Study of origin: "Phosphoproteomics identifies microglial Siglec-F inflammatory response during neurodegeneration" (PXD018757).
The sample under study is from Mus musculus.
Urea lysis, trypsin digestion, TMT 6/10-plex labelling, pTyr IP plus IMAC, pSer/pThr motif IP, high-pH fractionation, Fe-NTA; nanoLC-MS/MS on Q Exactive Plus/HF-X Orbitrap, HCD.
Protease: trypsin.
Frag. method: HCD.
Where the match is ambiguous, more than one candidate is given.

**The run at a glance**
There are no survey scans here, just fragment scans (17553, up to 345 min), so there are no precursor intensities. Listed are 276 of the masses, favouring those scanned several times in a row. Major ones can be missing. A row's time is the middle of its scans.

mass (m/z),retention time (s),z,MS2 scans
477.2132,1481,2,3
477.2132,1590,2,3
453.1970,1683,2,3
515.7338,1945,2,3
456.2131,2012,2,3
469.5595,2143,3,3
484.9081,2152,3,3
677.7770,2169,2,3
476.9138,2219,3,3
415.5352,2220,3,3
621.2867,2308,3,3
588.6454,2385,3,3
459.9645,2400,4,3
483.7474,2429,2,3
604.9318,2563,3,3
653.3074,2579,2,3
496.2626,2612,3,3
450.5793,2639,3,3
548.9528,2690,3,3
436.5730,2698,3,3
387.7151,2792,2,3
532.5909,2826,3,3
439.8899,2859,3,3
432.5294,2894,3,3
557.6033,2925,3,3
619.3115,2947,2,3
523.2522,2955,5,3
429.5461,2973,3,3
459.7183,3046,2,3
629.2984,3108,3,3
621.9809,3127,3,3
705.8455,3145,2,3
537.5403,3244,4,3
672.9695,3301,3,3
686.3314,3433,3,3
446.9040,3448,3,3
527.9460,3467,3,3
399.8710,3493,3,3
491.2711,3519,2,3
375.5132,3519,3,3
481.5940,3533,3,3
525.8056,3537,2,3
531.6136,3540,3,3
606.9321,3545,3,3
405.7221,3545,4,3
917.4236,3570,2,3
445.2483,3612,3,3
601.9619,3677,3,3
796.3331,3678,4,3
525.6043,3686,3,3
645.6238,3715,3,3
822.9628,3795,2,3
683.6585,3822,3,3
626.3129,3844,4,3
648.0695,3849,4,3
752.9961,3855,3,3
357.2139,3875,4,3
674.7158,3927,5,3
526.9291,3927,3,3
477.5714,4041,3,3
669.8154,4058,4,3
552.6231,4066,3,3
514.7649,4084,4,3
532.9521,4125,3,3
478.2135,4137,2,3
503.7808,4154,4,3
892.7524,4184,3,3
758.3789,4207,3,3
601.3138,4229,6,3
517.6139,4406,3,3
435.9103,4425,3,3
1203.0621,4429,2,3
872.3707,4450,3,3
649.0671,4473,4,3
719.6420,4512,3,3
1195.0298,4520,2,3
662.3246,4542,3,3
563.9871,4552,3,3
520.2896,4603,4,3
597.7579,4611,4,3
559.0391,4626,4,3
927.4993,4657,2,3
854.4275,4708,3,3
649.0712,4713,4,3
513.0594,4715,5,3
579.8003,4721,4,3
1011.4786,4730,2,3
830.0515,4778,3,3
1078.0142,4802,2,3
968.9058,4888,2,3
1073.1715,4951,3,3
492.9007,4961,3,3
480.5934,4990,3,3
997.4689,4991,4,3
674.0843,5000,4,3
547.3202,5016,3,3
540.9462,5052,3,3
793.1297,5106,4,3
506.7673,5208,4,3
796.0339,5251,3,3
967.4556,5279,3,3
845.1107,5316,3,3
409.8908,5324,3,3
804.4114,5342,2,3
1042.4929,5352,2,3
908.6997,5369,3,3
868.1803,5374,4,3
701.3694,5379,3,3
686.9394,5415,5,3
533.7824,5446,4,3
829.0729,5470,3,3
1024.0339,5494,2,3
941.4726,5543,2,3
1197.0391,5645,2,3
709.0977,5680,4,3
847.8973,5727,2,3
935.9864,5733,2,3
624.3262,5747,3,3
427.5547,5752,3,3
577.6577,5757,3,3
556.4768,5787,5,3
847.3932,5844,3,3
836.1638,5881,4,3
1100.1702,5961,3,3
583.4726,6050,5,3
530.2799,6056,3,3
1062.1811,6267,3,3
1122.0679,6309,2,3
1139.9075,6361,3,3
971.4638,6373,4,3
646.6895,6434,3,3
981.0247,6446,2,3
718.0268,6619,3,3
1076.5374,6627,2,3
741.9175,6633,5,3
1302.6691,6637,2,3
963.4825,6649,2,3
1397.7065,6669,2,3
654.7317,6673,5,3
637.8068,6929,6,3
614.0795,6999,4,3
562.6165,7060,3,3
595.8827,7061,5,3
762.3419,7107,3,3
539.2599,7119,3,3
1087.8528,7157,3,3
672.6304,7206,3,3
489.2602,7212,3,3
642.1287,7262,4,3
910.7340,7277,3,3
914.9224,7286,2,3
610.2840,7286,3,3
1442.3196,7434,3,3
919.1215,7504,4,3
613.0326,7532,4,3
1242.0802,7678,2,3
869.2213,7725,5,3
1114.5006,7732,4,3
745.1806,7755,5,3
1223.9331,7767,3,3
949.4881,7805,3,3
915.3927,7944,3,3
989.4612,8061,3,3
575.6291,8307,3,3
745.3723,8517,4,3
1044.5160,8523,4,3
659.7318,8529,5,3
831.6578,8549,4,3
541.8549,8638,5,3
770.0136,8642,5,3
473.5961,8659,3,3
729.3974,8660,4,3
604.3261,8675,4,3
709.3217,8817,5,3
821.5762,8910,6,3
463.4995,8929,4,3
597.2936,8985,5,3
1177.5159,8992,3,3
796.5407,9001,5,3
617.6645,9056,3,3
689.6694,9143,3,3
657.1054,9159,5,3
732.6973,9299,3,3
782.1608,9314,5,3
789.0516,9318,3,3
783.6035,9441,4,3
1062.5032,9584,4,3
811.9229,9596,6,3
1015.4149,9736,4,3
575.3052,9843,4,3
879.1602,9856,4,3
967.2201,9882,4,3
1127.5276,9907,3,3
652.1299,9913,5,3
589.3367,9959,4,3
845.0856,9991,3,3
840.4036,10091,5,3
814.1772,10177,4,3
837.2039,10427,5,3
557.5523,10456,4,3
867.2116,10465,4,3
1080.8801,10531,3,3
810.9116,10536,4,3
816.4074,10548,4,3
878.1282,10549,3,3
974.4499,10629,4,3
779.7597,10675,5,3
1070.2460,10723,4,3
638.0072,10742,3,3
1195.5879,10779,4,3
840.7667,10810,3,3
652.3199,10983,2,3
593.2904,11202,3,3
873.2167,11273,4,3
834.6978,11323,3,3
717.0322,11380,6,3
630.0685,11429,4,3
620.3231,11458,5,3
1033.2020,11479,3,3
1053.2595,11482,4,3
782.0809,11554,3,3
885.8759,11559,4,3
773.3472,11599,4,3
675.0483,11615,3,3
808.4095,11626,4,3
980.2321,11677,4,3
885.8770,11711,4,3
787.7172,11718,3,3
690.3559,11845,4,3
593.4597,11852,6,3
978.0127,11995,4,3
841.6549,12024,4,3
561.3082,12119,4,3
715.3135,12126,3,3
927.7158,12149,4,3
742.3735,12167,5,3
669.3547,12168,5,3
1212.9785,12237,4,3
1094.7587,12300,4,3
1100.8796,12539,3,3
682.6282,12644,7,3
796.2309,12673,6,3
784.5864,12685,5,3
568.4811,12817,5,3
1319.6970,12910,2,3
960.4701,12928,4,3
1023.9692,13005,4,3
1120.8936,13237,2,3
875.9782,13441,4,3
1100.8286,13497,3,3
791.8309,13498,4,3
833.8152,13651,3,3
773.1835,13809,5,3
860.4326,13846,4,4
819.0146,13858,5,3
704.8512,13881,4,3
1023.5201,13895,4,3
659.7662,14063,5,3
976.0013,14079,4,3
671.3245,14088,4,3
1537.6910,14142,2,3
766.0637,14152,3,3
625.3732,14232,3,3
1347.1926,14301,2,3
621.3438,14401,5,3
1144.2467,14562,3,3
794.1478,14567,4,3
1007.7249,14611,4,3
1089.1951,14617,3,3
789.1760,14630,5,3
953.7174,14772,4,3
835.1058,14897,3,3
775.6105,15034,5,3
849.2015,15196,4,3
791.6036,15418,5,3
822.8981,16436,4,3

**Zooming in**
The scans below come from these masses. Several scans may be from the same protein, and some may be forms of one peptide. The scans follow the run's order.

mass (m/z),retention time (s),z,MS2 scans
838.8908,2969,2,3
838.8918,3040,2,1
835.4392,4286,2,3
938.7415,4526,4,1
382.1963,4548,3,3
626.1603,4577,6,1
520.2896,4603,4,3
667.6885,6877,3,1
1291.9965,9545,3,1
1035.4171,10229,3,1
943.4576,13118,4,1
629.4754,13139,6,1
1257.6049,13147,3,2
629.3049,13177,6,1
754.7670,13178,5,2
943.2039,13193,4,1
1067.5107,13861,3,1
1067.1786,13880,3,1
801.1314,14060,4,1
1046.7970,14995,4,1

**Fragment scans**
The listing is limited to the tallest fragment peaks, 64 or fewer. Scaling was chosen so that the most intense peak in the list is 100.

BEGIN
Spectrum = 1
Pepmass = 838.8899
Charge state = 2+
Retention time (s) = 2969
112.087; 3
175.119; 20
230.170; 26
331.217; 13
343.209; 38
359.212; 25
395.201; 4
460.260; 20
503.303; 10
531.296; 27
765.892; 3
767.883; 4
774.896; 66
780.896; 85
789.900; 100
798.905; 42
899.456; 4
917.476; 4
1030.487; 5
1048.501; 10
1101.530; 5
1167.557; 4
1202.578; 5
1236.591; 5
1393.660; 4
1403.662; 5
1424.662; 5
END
Best candidate: [TMT6plex]-ETAPTSTYSS[Phospho]PAR
Reliability: strong, 95%
From: Heat shock 70 kDa protein 12A (Hspa12a, Q8K0U4)
What each peak is:
mz,ion
112.087,imm(R-NH3)
175.119,y1
230.170,whole tag
331.217,a1
343.209,y3
359.212,b1
460.260,b2
503.303,a3
531.296,b3
789.900,precursor-H3PO4++
917.476,b7
1048.501,y10-H3PO4
1236.591,b10-H3PO4

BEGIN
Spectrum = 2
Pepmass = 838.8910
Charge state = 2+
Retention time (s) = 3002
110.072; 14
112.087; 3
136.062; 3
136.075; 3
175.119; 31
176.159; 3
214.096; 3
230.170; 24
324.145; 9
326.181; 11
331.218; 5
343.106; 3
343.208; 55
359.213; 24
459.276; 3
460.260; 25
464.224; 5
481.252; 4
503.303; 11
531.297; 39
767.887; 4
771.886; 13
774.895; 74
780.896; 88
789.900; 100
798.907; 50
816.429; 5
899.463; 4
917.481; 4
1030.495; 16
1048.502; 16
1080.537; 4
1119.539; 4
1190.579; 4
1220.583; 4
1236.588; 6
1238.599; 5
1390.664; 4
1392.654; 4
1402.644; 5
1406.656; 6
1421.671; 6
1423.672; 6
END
Same precursor as scan 1. Shared peaks include scan 1's b1, b2, b3, b7, y1 and y3.
Best candidate: [TMT6plex]-ETAPTSTYSS[Phospho]PAR
Reliability: strong, 90%
Other candidates: [TMT6plex]-ETAPTSTYS[Phospho]SPAR [very weak, 5%]
The doubt is over which residue is modified.
From: Heat shock 70 kDa protein 12A (Hspa12a, Q8K0U4)
What each peak is (best match):
mz,ion
112.087,imm(R-NH3)
136.075,imm(Y)
175.119,y1
230.170,whole tag
326.181,y3-NH3
331.218,a1
343.208,y3
359.213,b1
460.260,b2
503.303,a3
531.297,b3
789.900,precursor-H3PO4++
816.429,b6
899.463,b7-H2O
917.481,b7
1048.502,y10-H3PO4
1080.537,b8
1119.539,y11-H3PO4
1220.583,y12-H3PO4
1236.588,b10-H3PO4

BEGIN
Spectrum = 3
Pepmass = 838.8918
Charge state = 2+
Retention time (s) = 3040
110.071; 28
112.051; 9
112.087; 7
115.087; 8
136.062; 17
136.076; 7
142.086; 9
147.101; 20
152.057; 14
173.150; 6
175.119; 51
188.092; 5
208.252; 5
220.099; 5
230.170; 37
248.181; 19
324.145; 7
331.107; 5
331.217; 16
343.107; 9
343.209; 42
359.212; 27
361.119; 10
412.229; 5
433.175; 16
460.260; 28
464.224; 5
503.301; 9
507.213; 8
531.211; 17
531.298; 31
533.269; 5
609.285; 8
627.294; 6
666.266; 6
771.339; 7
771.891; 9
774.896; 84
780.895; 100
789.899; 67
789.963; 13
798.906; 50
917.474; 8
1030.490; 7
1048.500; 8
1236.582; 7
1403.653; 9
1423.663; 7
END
The same precursor as scan 2. Shared peaks include scan 2's b1, b2, b3, b7, y1 and y3.
Best candidate: [TMT6plex]-ETAPTSTYSS[Phospho]PAR
Reliability: strong, 95%
From: Heat shock 70 kDa protein 12A (Hspa12a, Q8K0U4)
What each peak is:
mz,ion
112.087,imm(R-NH3)
136.076,imm(Y)
175.119,y1
230.170,whole tag
331.217,a1
343.209,y3
359.212,b1
412.229,y4-H3PO4
460.260,b2
503.301,a3
531.298,b3
789.899,precursor-H3PO4++
917.474,b7
1048.500,y10-H3PO4

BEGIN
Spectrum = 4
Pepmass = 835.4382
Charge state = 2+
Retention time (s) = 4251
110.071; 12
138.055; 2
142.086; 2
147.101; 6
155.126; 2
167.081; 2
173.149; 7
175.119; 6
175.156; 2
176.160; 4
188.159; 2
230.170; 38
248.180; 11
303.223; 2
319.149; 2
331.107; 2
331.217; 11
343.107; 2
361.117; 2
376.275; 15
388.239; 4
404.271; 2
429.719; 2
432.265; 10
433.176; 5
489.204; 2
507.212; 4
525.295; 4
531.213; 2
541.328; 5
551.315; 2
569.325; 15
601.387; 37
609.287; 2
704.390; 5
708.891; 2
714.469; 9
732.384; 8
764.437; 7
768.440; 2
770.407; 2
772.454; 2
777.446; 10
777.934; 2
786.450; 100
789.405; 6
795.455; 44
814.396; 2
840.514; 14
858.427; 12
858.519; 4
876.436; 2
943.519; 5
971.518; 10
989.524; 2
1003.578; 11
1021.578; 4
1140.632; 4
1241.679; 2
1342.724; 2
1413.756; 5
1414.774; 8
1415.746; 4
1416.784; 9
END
Best candidate: [TMT6plex]-TTHYGS[Phospho]LPQK[TMT6plex]
Reliability: very strong, 99%
From: Myelin basic protein (Mbp, P04370)
What each peak is:
mz,ion
110.071,imm(H)
230.170,whole tag
303.223,a1
331.217,b1
376.275,y1
404.271,a2
429.719,b6-H3PO4++
432.265,b2
541.328,a3
551.315,b3-H2O
569.325,b3
601.387,y3
704.390,a4
714.469,y4
732.384,b4
786.450,precursor-H3PO4++
789.405,b5
840.514,y6-H3PO4
858.427,b6-H3PO4
971.518,b7-H3PO4
1003.578,y7-H3PO4
1140.632,y8-H3PO4
1241.679,y9-H3PO4

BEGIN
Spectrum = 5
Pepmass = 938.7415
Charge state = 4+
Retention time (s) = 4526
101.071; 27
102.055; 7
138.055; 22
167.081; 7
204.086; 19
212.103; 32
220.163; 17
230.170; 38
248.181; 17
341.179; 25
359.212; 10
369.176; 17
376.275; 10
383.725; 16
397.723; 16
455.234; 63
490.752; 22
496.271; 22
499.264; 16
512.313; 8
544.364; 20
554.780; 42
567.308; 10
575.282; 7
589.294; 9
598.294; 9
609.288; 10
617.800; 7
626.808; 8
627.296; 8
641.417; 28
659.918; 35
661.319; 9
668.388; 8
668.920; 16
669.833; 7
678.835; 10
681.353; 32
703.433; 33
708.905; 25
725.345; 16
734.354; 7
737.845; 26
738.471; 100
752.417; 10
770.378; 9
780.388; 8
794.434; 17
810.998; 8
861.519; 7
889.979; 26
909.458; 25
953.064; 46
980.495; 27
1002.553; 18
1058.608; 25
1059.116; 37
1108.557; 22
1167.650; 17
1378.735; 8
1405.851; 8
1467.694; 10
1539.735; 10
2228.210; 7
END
Best candidate: [TMT6plex]-EHANIDAQSGSQAPNPSTTISPGK[TMT6plex]S[Phospho]PPPAK[TMT6plex]
Reliability: strong, 95%
Other candidates: [TMT6plex]-EHANIDAQSGSQAPNPSTTIS[Phospho]PGK[TMT6plex]SPPPAK[TMT6plex] [very weak, 5%]
The doubt is over which residue is modified.
From: NAD-dependent protein deacetylase sirtuin-2 (Sirt2, Q8VDQ8)
What each peak is (best match):
mz,ion
101.071,imm(Q)
102.055,imm(E)
212.103,internal-PN
230.170,whole tag
341.179,b4++
359.212,b1
376.275,y1
397.723,b5++
455.234,b6++
490.752,b7++
496.271,b2
544.364,y3
554.780,b8++
567.308,b3
589.294,b9-H2O++
598.294,b9++
617.800,b10-H2O++
626.808,b10++
641.417,y4
659.918,y9-H3PO4++
661.319,b11-H2O++
681.353,b4
703.433,y10-H3PO4++
708.905,y9++
725.345,b12-H2O++
734.354,b12++
738.471,y5
752.417,y10++
794.434,b5
909.458,b6
953.064,y15-H3PO4++
980.495,b7
1058.608,y17-H3PO4++
1059.116,y17-H3PO4++ 13C
1108.557,b8
1405.851,y10-H3PO4
1467.694,b12

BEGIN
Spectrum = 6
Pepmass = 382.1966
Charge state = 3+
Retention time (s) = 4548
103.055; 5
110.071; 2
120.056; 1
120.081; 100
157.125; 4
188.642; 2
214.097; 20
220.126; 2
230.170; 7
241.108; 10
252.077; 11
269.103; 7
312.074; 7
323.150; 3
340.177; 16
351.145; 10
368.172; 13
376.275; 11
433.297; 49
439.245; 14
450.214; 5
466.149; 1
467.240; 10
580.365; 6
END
Best candidate: none found

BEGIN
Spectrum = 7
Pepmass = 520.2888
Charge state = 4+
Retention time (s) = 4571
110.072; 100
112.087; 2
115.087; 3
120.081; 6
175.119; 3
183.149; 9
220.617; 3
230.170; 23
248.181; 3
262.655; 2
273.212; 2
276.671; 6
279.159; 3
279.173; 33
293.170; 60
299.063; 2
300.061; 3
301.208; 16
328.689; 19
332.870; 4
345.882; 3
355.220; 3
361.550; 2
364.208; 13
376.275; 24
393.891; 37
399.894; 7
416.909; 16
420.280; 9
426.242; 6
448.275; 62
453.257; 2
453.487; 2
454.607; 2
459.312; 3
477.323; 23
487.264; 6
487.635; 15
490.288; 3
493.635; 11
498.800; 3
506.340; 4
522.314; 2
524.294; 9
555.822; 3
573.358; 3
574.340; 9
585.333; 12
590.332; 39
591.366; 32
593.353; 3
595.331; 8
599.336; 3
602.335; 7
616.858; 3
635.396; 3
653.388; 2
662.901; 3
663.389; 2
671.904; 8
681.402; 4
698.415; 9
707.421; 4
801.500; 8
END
Best candidate: [TMT6plex]-AFHAALRNS[Phospho]PINTK[TMT6plex]
Reliability: very strong, 99%
From: Actin-related protein 2/3 complex subunit 5-like protein (Arpc5l, Q9D898)
What each peak is:
mz,ion
110.072,imm(H)
112.087,imm(R-NH3)
120.081,imm(F)
230.170,whole tag
273.212,a1
293.170,b3++
301.208,b1
328.689,b4++
332.870,b7+++
364.208,b5++
376.275,y1
420.280,a2
448.275,b2
459.312,y2-H2O
477.323,y2
490.288,b7-NH3++
498.800,b7++
555.822,b8++
573.358,y3-H2O
574.340,y3-NH3
585.333,b3
590.332,b9-H3PO4++
591.366,y3
662.901,y10-H3PO4++
698.415,y11-H3PO4++
801.500,y5

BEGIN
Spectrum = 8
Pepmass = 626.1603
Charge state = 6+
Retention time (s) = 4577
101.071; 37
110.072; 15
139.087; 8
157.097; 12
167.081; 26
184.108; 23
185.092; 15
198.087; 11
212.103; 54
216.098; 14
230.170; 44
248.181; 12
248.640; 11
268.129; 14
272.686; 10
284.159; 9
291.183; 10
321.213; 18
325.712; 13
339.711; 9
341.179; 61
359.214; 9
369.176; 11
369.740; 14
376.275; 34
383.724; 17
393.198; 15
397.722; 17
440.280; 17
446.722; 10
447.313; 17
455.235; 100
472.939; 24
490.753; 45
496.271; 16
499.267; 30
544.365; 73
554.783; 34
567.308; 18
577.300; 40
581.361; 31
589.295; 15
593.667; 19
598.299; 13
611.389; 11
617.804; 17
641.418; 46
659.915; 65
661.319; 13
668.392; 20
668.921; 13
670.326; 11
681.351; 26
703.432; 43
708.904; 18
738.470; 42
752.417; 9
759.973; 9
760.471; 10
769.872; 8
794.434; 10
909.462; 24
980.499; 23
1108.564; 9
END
Same neutral mass as scan 5, in a different charge state. Recurring here: that scan's b8++, b9++, y1, y3, y4, y5, y9++ and y10++.
Best candidate: [TMT6plex]-EHANIDAQSGSQAPNPSTTISPGK[TMT6plex]S[Phospho]PPPAK[TMT6plex]
Reliability: very strong, 98%
From: NAD-dependent protein deacetylase sirtuin-2 (Sirt2, Q8VDQ8)
What each peak is:
mz,ion
101.071,imm(Q)
110.072,imm(H)
157.097,internal-PS-CO
167.081,internal-PS-H2O
184.108,internal-PN-CO
185.092,internal-PS
198.087,internal-QS-H2O
212.103,internal-PN
216.098,internal-QS
230.170,whole tag
248.640,b2++
272.686,y3++
284.159,b3++
321.213,y4++
341.179,b4++
359.214,b1
369.740,y5++
376.275,y1
397.722,b5++
446.722,b6-NH3++
447.313,y2
455.235,b6++
472.939,y9+++
490.753,b7++
496.271,b2
544.365,y3
554.783,b8++
567.308,b3
589.295,b9-H2O++
598.299,b9++
611.389,y8-H3PO4++
617.804,b10-H2O++
641.418,y4
659.915,y9-H3PO4++
661.319,b11-H2O++
670.326,b11++
681.351,b4
703.432,y10-H3PO4++
708.904,y9++
738.470,y5
752.417,y10++
759.973,y11-H3PO4++
760.471,y11-H3PO4++ 13C
769.872,b13++
794.434,b5
909.462,b6
980.499,b7
1108.564,b8

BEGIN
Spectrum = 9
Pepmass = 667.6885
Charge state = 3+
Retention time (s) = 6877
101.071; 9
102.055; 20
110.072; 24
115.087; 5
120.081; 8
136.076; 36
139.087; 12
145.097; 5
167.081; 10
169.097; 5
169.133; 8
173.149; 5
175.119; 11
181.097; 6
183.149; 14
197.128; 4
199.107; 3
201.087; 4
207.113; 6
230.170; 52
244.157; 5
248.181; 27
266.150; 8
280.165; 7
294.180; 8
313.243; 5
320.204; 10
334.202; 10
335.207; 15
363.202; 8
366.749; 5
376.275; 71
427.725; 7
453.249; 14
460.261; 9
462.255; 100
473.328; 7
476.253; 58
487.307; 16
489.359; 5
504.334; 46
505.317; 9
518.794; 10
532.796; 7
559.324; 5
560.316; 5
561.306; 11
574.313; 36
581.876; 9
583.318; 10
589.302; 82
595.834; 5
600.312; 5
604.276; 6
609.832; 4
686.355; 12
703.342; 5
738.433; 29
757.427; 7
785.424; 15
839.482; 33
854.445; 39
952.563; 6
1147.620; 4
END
Best candidate: [TMT6plex]-TEEPVS[Phospho]PLTAYQK[TMT6plex]
Reliability: very strong, 99%
From: 480-kDa ankyrinG (Ank3, W6PPR4)
What each peak is:
mz,ion
101.071,imm(Q)
102.055,imm(E)
136.076,imm(Y)
169.133,internal-PV-CO
197.128,internal-PV
230.170,whole tag
244.157,y2-NH3++
334.202,y3++
376.275,y1
460.261,b2
487.307,y2-NH3
504.334,y2
561.306,a3
589.302,b3
686.355,b4
738.433,y4
757.427,a5
785.424,b5
839.482,y5
854.445,b6-H3PO4
952.563,y6

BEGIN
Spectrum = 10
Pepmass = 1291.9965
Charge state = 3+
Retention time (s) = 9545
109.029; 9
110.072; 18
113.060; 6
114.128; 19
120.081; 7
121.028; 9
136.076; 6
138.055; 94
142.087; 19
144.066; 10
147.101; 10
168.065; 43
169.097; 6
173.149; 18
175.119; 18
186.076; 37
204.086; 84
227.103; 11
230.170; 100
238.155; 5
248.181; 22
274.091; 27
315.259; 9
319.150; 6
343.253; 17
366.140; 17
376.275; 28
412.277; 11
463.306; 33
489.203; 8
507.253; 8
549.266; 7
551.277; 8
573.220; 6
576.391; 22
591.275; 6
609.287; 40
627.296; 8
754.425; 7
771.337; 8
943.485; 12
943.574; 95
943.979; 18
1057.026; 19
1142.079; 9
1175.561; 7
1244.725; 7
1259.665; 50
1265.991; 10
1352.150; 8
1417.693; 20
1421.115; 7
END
Best candidate: [TMT6plex]-IS[Phospho]LNDDEEEK[TMT6plex]GTNPEGLSYSTLPGNVISK[TMT6plex]
Reliability: strong, 90%
From: Adhesion G protein-coupled receptor B3 (Adgrb3, Q80ZF8)
What each peak is:
mz,ion
136.076,imm(Y)
230.170,whole tag
315.259,a1
343.253,b1
376.275,y1
412.277,b2-H3PO4
463.306,y2
576.391,y3
754.425,b5-H3PO4
943.485,b13-H3PO4++
943.574,y7
943.979,b13-H3PO4++ 13C

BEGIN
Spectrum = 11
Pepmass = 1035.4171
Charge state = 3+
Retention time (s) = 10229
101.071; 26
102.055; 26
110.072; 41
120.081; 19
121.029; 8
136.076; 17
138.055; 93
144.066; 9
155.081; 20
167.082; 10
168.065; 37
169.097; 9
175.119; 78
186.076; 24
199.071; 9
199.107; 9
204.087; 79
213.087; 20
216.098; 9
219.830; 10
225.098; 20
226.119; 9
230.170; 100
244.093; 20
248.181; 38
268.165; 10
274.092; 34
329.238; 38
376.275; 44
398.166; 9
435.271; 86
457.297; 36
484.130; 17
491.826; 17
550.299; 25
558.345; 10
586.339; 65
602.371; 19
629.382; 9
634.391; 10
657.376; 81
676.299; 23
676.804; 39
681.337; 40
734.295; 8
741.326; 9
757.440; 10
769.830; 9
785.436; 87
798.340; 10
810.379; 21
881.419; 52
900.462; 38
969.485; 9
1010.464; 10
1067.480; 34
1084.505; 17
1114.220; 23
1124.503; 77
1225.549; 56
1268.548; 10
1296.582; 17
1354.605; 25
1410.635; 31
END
Best candidate: [TMT6plex]-VQEAQDS[Phospho]DS[Phospho]DTEGGATGGEAEMDFLR
Reliability: weak, 50%
Other candidates: [TMT6plex]-VQEAQDS[Phospho]DSDT[Phospho]EGGATGGEAEMDFLR [very weak, 35%]; [TMT6plex]-VQEAQDSDS[Phospho]DT[Phospho]EGGATGGEAEMDFLR [very weak, 15%]
The doubt is over which residue is modified.
From: NAD-dependent protein deacetylase sirtuin-2 (Sirt2, Q8VDQ8)
What each peak is (best match):
mz,ion
101.071,imm(Q)
102.055,imm(E)
120.081,imm(F)
175.119,y1
216.098,internal-TGG
230.170,whole tag
244.093,internal-QD
329.238,b1
435.271,y3
457.297,b2
550.299,y4
558.345,a3
586.339,b3
629.382,a4
657.376,b4
681.337,y5
757.440,a5
785.436,b5
810.379,y6
881.419,y7
900.462,b6
969.485,b7-H3PO4
1010.464,y8
1084.505,b8-H3PO4
1124.503,y10
1225.549,y11
1296.582,y12
1410.635,y14

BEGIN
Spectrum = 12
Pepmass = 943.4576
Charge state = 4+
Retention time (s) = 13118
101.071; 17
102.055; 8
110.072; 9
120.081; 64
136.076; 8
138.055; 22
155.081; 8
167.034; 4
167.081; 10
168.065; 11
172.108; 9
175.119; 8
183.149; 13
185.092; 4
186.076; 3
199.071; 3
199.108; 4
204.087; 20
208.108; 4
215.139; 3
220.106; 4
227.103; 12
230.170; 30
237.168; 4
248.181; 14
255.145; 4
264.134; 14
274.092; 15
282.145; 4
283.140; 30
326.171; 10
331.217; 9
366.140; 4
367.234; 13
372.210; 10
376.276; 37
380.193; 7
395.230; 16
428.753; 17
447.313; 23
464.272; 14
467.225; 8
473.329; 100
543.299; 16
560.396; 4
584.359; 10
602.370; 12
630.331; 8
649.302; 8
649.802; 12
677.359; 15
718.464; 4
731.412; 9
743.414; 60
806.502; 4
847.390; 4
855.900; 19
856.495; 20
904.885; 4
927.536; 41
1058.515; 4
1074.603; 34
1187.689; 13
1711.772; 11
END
Best candidate: [TMT6plex]-TPDSLIAFIPGQPSPIPEVS[Phospho]EES[Phospho]EEEEPK[TMT6plex] isolated at M+1
Reliability: weak, 50%
Other candidates: [TMT6plex]-TPDSLIAFIPGQPS[Phospho]PIPEVSEES[Phospho]EEEEPK[TMT6plex] isolated at M+1 [very weak, 35%]; [TMT6plex]-TPDSLIAFIPGQPS[Phospho]PIPEVS[Phospho]EESEEEEPK[TMT6plex] isolated at M+1 [very weak, 10%]
The doubt is over which residue is modified.
From: 480-kDa ankyrinG (Ank3, W6PPR4)
What each peak is (best match):
mz,ion
101.071,imm(Q)
102.055,imm(E)
120.081,imm(F)
155.081,internal-PG
167.081,internal-PS-H2O
185.092,internal-PS
199.108,internal-PE-CO
227.103,internal-PE
230.170,whole tag
237.168,y2++
264.134,internal-PSP-H2O
282.145,internal-PSP
283.140,internal-PGQ
326.171,internal-PEV
331.217,b1
376.276,y1
380.193,internal-PGQP
395.230,internal-PSPI
467.225,internal-PGQPS
473.329,y2
543.299,b3
584.359,y3-H2O
602.370,y3
630.331,b4
731.412,y4
743.414,b5
856.495,b6
904.885,y13-H3PO4++
927.536,b7
1058.515,y7-H3PO4
1074.603,b8
1187.689,b9
1711.772,y28-NH3++

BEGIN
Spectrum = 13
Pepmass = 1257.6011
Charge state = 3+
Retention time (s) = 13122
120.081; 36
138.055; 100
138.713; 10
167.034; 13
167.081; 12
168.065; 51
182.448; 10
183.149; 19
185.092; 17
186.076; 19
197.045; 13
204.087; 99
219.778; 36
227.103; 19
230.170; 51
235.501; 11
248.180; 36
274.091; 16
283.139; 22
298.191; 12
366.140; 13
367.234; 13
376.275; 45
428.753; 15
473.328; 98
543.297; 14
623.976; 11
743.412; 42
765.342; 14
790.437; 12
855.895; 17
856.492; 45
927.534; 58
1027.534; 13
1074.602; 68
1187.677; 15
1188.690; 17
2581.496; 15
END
Best candidate: [TMT6plex]-TPDSLIAFIPGQPS[Phospho]PIPEVSEES[Phospho]EEEEPK[TMT6plex] isolated at M+1
Reliability: weak, 45%
Other candidates: [TMT6plex]-TPDSLIAFIPGQPS[Phospho]PIPEVS[Phospho]EESEEEEPK[TMT6plex] isolated at M+1 [very weak, 25%]; [TMT6plex]-TPDSLIAFIPGQPSPIPEVS[Phospho]EES[Phospho]EEEEPK[TMT6plex] isolated at M+1 [very weak, 15%]
The doubt is over which residue is modified.
From: 480-kDa ankyrinG (Ank3, W6PPR4)
What each peak is (best match):
mz,ion
120.081,imm(F)
230.170,whole tag
283.139,internal-PGQ
376.275,y1
473.328,y2
543.297,b3
743.412,b5
856.492,b6
927.534,b7
1074.602,b8
1187.677,b9
1188.690,b9 13C

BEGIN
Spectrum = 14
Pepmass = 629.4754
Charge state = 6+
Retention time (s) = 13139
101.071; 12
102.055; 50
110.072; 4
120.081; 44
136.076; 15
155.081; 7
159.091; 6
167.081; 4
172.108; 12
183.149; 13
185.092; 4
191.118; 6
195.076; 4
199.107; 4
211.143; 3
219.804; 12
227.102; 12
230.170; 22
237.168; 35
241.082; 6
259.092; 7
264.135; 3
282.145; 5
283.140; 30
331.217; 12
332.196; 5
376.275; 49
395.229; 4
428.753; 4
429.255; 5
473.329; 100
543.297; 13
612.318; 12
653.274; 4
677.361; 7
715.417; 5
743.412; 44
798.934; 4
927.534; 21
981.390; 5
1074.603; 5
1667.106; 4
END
Best candidate: [TMT6plex]-TPDSLIAFIPGQPS[Phospho]PIPEVSEES[Phospho]EEEEPK[TMT6plex] isolated at M+2
Reliability: weak, 40%
Other candidates: [TMT6plex]-TPDSLIAFIPGQPS[Phospho]PIPEVS[Phospho]EESEEEEPK[TMT6plex] isolated at M+2 [very weak, 35%]; [TMT6plex]-TPDSLIAFIPGQPSPIPEVS[Phospho]EES[Phospho]EEEEPK[TMT6plex] isolated at M+2 [very weak, 10%]
The doubt is over which residue is modified.
From: 480-kDa ankyrinG (Ank3, W6PPR4)
What each peak is (best match):
mz,ion
101.071,imm(Q)
102.055,imm(E)
120.081,imm(F)
155.081,internal-PG
183.149,internal-IP-CO
199.107,internal-PE-CO
211.143,internal-IP
227.102,internal-PE
230.170,whole tag
237.168,y2++
241.082,internal-EE-H2O
259.092,internal-EE
283.140,internal-PGQ
331.217,b1
332.196,internal-IAF
376.275,y1
473.329,y2
543.297,b3
612.318,b4-H2O
715.417,a5
743.412,b5
927.534,b7
1074.603,b8

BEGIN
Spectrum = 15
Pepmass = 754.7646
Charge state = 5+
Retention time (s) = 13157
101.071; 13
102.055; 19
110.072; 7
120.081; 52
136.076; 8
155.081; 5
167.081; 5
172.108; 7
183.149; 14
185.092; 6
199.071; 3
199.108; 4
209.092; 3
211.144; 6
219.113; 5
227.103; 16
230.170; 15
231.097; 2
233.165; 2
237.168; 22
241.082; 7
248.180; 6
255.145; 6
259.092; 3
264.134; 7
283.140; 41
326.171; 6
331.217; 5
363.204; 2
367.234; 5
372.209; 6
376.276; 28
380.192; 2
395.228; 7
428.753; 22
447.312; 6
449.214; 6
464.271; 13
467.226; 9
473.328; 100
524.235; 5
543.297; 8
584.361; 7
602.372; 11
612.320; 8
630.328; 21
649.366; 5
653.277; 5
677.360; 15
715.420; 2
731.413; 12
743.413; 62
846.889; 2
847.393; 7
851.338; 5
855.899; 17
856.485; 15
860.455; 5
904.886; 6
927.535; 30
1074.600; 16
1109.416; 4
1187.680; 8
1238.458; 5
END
Best candidate: [TMT6plex]-TPDSLIAFIPGQPSPIPEVS[Phospho]EES[Phospho]EEEEPK[TMT6plex]
Reliability: weak, 50%
Other candidates: [TMT6plex]-TPDSLIAFIPGQPS[Phospho]PIPEVSEES[Phospho]EEEEPK[TMT6plex] [very weak, 25%]; [TMT6plex]-TPDSLIAFIPGQPS[Phospho]PIPEVS[Phospho]EESEEEEPK[TMT6plex] [very weak, 25%]
The doubt is over which residue is modified.
From: 480-kDa ankyrinG (Ank3, W6PPR4)
What each peak is (best match):
mz,ion
101.071,imm(Q)
102.055,imm(E)
120.081,imm(F)
155.081,internal-PG
167.081,internal-PS-H2O
183.149,internal-IP-CO
185.092,internal-PS
199.108,internal-PE-CO
209.092,internal-PE-H2O
211.144,internal-IP
219.113,internal-AF
227.103,internal-PE
230.170,whole tag
231.097,internal-EE-CO
237.168,y2++
241.082,internal-EE-H2O
259.092,internal-EE
283.140,internal-PGQ
326.171,internal-PEV
331.217,b1
376.276,y1
380.192,internal-PGQP
395.228,internal-PSPI
467.226,internal-PGQPS
473.328,y2
543.297,b3
584.361,y3-H2O
602.372,y3
612.320,b4-H2O
630.328,b4
715.420,a5
731.413,y4
743.413,b5
860.455,y5
904.886,y13-H3PO4++
927.535,b7
1074.600,b8
1187.680,b9

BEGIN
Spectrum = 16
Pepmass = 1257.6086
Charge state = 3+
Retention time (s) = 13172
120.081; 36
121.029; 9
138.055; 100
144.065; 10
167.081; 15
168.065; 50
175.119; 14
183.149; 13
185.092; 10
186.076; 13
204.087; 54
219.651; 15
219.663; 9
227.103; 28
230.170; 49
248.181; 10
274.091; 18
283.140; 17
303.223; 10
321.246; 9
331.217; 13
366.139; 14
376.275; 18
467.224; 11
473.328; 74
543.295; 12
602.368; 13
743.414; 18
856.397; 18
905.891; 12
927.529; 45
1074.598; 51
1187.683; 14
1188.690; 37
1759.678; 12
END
Best candidate: [TMT6plex]-TPDSLIAFIPGQPS[Phospho]PIPEVSEES[Phospho]EEEEPK[TMT6plex] isolated at M+1
Reliability: weak, 50%
Other candidates: [TMT6plex]-TPDSLIAFIPGQPS[Phospho]PIPEVS[Phospho]EESEEEEPK[TMT6plex] isolated at M+1 [very weak, 25%]; [TMT6plex]-TPDSLIAFIPGQPSPIPEVS[Phospho]EES[Phospho]EEEEPK[TMT6plex] isolated at M+1 [very weak, 15%]
The doubt is over which residue is modified.
From: 480-kDa ankyrinG (Ank3, W6PPR4)
What each peak is (best match):
mz,ion
120.081,imm(F)
230.170,whole tag
283.140,internal-PGQ
303.223,a1
331.217,b1
376.275,y1
473.328,y2
543.295,b3
602.368,y3
743.414,b5
927.529,b7
1074.598,b8
1187.683,b9
1188.690,b9 13C

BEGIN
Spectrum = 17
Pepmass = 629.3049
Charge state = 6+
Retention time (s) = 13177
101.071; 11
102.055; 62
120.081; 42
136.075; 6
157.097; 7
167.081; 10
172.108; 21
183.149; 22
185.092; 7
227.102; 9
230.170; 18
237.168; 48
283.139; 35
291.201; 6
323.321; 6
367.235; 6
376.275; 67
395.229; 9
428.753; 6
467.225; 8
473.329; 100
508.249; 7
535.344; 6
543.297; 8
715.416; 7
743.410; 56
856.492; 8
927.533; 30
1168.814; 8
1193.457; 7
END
Best candidate: [TMT6plex]-TPDSLIAFIPGQPS[Phospho]PIPEVSEES[Phospho]EEEEPK[TMT6plex] isolated at M+1
Reliability: very weak, 25%
Other candidates: [TMT6plex]-TPDSLIAFIPGQPS[Phospho]PIPEVS[Phospho]EESEEEEPK[TMT6plex] isolated at M+1 [very weak, 25%]; [TMT6plex]-TPDSLIAFIPGQPSPIPEVS[Phospho]EES[Phospho]EEEEPK[TMT6plex] isolated at M+1 [very weak, 5%]
The doubt is over which residue is modified.
From: 480-kDa ankyrinG (Ank3, W6PPR4), if the peptide is right
What each peak is (best match):
mz,ion
101.071,imm(Q)
102.055,imm(E)
120.081,imm(F)
227.102,internal-PE
230.170,whole tag
237.168,y2++
283.139,internal-PGQ
376.275,y1
473.329,y2
543.297,b3
715.416,a5
743.410,b5
856.492,b6
927.533,b7

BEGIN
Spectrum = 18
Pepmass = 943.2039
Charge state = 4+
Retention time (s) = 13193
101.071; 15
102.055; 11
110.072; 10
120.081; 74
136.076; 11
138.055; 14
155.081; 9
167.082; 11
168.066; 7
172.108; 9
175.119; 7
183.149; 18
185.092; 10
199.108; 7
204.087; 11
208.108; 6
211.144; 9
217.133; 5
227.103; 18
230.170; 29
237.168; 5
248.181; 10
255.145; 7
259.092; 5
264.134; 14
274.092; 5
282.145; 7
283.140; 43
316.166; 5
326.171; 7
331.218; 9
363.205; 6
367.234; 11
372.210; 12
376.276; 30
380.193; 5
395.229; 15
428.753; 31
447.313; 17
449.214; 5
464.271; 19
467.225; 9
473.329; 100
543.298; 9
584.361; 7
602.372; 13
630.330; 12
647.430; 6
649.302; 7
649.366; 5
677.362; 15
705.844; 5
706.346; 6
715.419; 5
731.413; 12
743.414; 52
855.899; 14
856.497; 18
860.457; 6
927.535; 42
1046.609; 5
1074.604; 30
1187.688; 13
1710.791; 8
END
Best candidate: [TMT6plex]-TPDSLIAFIPGQPS[Phospho]PIPEVS[Phospho]EESEEEEPK[TMT6plex]
Reliability: weak, 50%
Other candidates: [TMT6plex]-TPDSLIAFIPGQPS[Phospho]PIPEVSEES[Phospho]EEEEPK[TMT6plex] [very weak, 30%]; [TMT6plex]-TPDSLIAFIPGQPSPIPEVS[Phospho]EES[Phospho]EEEEPK[TMT6plex] [very weak, 10%]
The doubt is over which residue is modified.
From: 480-kDa ankyrinG (Ank3, W6PPR4)
What each peak is (best match):
mz,ion
101.071,imm(Q)
102.055,imm(E)
120.081,imm(F)
155.081,internal-PG
183.149,internal-IP-CO
199.108,internal-PE-CO
211.144,internal-IP
227.103,internal-PE
230.170,whole tag
237.168,y2++
259.092,internal-EE
283.140,internal-PGQ
326.171,internal-PEV
331.218,b1
376.276,y1
380.193,internal-PGQP
473.329,y2
543.298,b3
584.361,y3-H2O
602.372,y3
630.330,b4
715.419,a5
731.413,y4
743.414,b5
856.497,b6
860.457,y5
927.535,b7
1046.609,a8
1074.604,b8
1187.688,b9

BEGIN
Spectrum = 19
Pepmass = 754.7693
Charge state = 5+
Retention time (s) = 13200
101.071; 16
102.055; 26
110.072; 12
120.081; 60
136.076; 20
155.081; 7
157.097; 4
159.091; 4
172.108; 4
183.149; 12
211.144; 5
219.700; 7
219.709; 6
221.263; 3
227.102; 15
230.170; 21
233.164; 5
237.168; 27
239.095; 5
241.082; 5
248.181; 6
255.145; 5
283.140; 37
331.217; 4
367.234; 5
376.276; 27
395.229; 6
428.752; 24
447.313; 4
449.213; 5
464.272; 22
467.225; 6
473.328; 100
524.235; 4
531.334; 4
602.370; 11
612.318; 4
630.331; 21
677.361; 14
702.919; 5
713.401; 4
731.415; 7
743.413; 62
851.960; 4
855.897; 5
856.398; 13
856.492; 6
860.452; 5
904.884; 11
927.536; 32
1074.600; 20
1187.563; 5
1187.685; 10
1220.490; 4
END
Best candidate: [TMT6plex]-TPDSLIAFIPGQPSPIPEVS[Phospho]EES[Phospho]EEEEPK[TMT6plex]
Reliability: weak, 45%
Other candidates: [TMT6plex]-TPDSLIAFIPGQPS[Phospho]PIPEVSEES[Phospho]EEEEPK[TMT6plex] [weak, 40%]; [TMT6plex]-TPDSLIAFIPGQPS[Phospho]PIPEVS[Phospho]EESEEEEPK[TMT6plex] [very weak, 15%]
The doubt is over which residue is modified.
From: 480-kDa ankyrinG (Ank3, W6PPR4)
What each peak is (best match):
mz,ion
101.071,imm(Q)
102.055,imm(E)
120.081,imm(F)
155.081,internal-PG
183.149,internal-IP-CO
211.144,internal-IP
227.102,internal-PE
230.170,whole tag
237.168,y2++
283.140,internal-PGQ
331.217,b1
376.276,y1
395.229,internal-PSPI
467.225,internal-PGQPS
473.328,y2
602.370,y3
612.318,b4-H2O
630.331,b4
713.401,y4-H2O
731.415,y4
743.413,b5
856.492,b6
860.452,y5
904.884,y13-H3PO4++
927.536,b7
1074.600,b8
1187.563,y8-H3PO4
1187.685,b9

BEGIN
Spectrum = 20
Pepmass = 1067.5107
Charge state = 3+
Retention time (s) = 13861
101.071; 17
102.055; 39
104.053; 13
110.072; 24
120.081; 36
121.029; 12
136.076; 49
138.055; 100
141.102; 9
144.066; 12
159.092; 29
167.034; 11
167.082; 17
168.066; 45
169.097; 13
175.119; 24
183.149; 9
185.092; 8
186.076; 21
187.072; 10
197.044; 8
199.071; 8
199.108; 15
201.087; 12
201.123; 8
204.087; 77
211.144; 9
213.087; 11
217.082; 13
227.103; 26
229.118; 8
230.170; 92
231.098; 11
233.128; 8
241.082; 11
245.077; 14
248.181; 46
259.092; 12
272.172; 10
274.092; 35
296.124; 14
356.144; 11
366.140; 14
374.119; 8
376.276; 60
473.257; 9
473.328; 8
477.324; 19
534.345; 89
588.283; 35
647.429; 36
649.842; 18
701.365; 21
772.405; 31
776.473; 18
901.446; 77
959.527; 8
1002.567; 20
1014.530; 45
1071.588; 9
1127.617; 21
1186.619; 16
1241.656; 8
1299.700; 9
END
Best candidate: [TMT6plex]-NEDLAELLNGMDEELDS[Phospho]PEELGTK[TMT6plex] isolated at M+1
Reliability: very strong, 99%
From: 480-kDa ankyrinG (Ank3, W6PPR4)
What each peak is:
mz,ion
102.055,imm(E)
104.053,imm(M)
230.170,whole tag
356.144,internal-PEE
374.119,internal-DEE
376.276,y1
473.257,b2
477.324,y2
534.345,y3
588.283,b3
647.429,y4
701.365,b4
772.405,b5
776.473,y5
901.446,b6
1002.567,y7
1014.530,b7
1071.588,y8-H3PO4
1127.617,b8
1186.619,y9-H3PO4
1241.656,b9
1299.700,y10-H3PO4

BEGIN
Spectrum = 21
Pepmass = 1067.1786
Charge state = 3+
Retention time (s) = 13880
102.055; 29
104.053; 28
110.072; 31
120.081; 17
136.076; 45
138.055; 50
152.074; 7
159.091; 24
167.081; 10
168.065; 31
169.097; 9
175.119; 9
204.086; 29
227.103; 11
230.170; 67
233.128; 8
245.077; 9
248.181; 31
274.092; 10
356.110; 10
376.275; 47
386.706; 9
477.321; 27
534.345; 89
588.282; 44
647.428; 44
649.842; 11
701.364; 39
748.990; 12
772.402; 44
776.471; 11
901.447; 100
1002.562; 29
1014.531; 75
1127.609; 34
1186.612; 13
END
Best candidate: [TMT6plex]-NEDLAELLNGMDEELDS[Phospho]PEELGTK[TMT6plex]
Reliability: very strong, 99%
From: 480-kDa ankyrinG (Ank3, W6PPR4)
What each peak is:
mz,ion
102.055,imm(E)
104.053,imm(M)
227.103,internal-PE
230.170,whole tag
245.077,internal-ED
376.275,y1
477.321,y2
534.345,y3
588.282,b3
647.428,y4
701.364,b4
772.402,b5
776.471,y5
901.447,b6
1002.562,y7
1014.531,b7
1127.609,b8
1186.612,y9-H3PO4

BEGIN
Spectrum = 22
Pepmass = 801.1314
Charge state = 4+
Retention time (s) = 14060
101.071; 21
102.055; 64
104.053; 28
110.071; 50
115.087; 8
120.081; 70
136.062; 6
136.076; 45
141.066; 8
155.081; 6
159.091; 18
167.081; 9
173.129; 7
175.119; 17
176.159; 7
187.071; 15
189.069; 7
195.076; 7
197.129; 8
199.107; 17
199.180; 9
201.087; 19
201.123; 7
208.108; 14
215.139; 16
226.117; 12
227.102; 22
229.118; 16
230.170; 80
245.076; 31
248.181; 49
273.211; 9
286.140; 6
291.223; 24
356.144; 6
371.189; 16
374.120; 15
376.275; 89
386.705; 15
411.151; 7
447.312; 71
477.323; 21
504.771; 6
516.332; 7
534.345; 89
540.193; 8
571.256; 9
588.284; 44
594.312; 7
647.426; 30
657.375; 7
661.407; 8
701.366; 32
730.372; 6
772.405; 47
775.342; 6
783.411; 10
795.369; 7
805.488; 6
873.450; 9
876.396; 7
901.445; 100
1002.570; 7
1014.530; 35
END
Best candidate: [TMT6plex]-NEDLAELLN[Deamidated]GMDEELDS[Phospho]PEELGTK[TMT6plex] isolated at M+1
Reliability: moderate, 80%
Other candidates: [TMT6plex]-NEDLAELLNGMDEELDS[Phospho]PEELGTK[TMT6plex] isolated at M+2 [very weak, 10%]
A deamidated peptide is hard to tell from a heavier isotope of the unmodified one.
From: 480-kDa ankyrinG (Ank3, W6PPR4)
What each peak is (best match):
mz,ion
102.055,imm(E)
104.053,imm(M)
230.170,whole tag
286.140,internal-LN[Deamidated]G
356.144,internal-PEE
374.120,internal-DEE
376.275,y1
477.323,y2
516.332,y3-H2O
534.345,y3
571.256,b3-NH3
588.284,b3
647.426,y4
701.366,b4
772.405,b5
873.450,a6
901.445,b6
1002.570,y7
1014.530,b7

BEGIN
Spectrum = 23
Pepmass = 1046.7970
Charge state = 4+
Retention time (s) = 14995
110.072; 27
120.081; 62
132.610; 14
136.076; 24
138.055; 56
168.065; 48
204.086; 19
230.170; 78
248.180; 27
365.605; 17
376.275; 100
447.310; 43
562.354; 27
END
Best candidate: unassigned

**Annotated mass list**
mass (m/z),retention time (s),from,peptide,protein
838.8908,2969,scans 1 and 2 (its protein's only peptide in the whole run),[TMT6plex]-ETAPTSTYSS[Phospho]PAR,Hspa12a (rests on one peptide)
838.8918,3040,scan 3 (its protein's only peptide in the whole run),[TMT6plex]-ETAPTSTYSS[Phospho]PAR,Hspa12a (rests on one peptide)
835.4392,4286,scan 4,[TMT6plex]-TTHYGS[Phospho]LPQK[TMT6plex],Mbp
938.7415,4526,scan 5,[TMT6plex]-EHANIDAQSGSQAPNPSTTISPGK[TMT6plex]S[Phospho]PPPAK[TMT6plex] (site uncertain),Sirt2
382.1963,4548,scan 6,unassigned,-
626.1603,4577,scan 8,[TMT6plex]-EHANIDAQSGSQAPNPSTTISPGK[TMT6plex]S[Phospho]PPPAK[TMT6plex],Sirt2
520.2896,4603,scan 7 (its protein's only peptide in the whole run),[TMT6plex]-AFHAALRNS[Phospho]PINTK[TMT6plex],Arpc5l (rests on one peptide)
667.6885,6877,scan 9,[TMT6plex]-TEEPVS[Phospho]PLTAYQK[TMT6plex],Ank3
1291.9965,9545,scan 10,[TMT6plex]-IS[Phospho]LNDDEEEK[TMT6plex]GTNPEGLSYSTLPGNVISK[TMT6plex],Adgrb3
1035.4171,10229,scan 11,[TMT6plex]-VQEAQDS[Phospho]DS[Phospho]DTEGGATGGEAEMDFLR (site uncertain),Sirt2
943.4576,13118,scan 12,[TMT6plex]-TPDSLIAFIPGQPSPIPEVS[Phospho]EES[Phospho]EEEEPK[TMT6plex] isolated at M+1 (site uncertain),Ank3
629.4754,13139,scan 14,[TMT6plex]-TPDSLIAFIPGQPS[Phospho]PIPEVSEES[Phospho]EEEEPK[TMT6plex] isolated at M+2 (site uncertain),Ank3
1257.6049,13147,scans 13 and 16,[TMT6plex]-TPDSLIAFIPGQPS[Phospho]PIPEVSEES[Phospho]EEEEPK[TMT6plex] isolated at M+1 (site uncertain),Ank3
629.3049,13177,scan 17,[TMT6plex]-TPDSLIAFIPGQPS[Phospho]PIPEVSEES[Phospho]EEEEPK[TMT6plex] isolated at M+1 (only a guess),"Ank3, if the peptide is right"
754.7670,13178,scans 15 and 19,[TMT6plex]-TPDSLIAFIPGQPSPIPEVS[Phospho]EES[Phospho]EEEEPK[TMT6plex] (site uncertain),Ank3
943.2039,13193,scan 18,[TMT6plex]-TPDSLIAFIPGQPS[Phospho]PIPEVS[Phospho]EESEEEEPK[TMT6plex] (site uncertain),Ank3
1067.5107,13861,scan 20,[TMT6plex]-NEDLAELLNGMDEELDS[Phospho]PEELGTK[TMT6plex] isolated at M+1,Ank3
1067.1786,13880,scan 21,[TMT6plex]-NEDLAELLNGMDEELDS[Phospho]PEELGTK[TMT6plex],Ank3
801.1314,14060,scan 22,[TMT6plex]-NEDLAELLN[Deamidated]GMDEELDS[Phospho]PEELGTK[TMT6plex] isolated at M+1 (uncertain),Ank3
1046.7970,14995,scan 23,unassigned,-

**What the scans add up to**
- Scans 5, 8 and 11: 2 peptides of NAD-dependent protein deacetylase sirtuin-2 (Sirt2, Q8VDQ8). These scans cover residues 17-42 and 348-377 of its 389 residues.
- Scans 9, 12, 13, 14, 15, 16, 18, 19, 20, 21 and 22: 3 peptides of 480-kDa ankyrinG (Ank3, W6PPR4). These scans cover residues 1097-1120, 3165-3193 and 4249-4261 of its 4332 residues. Scan 17 may belong here too.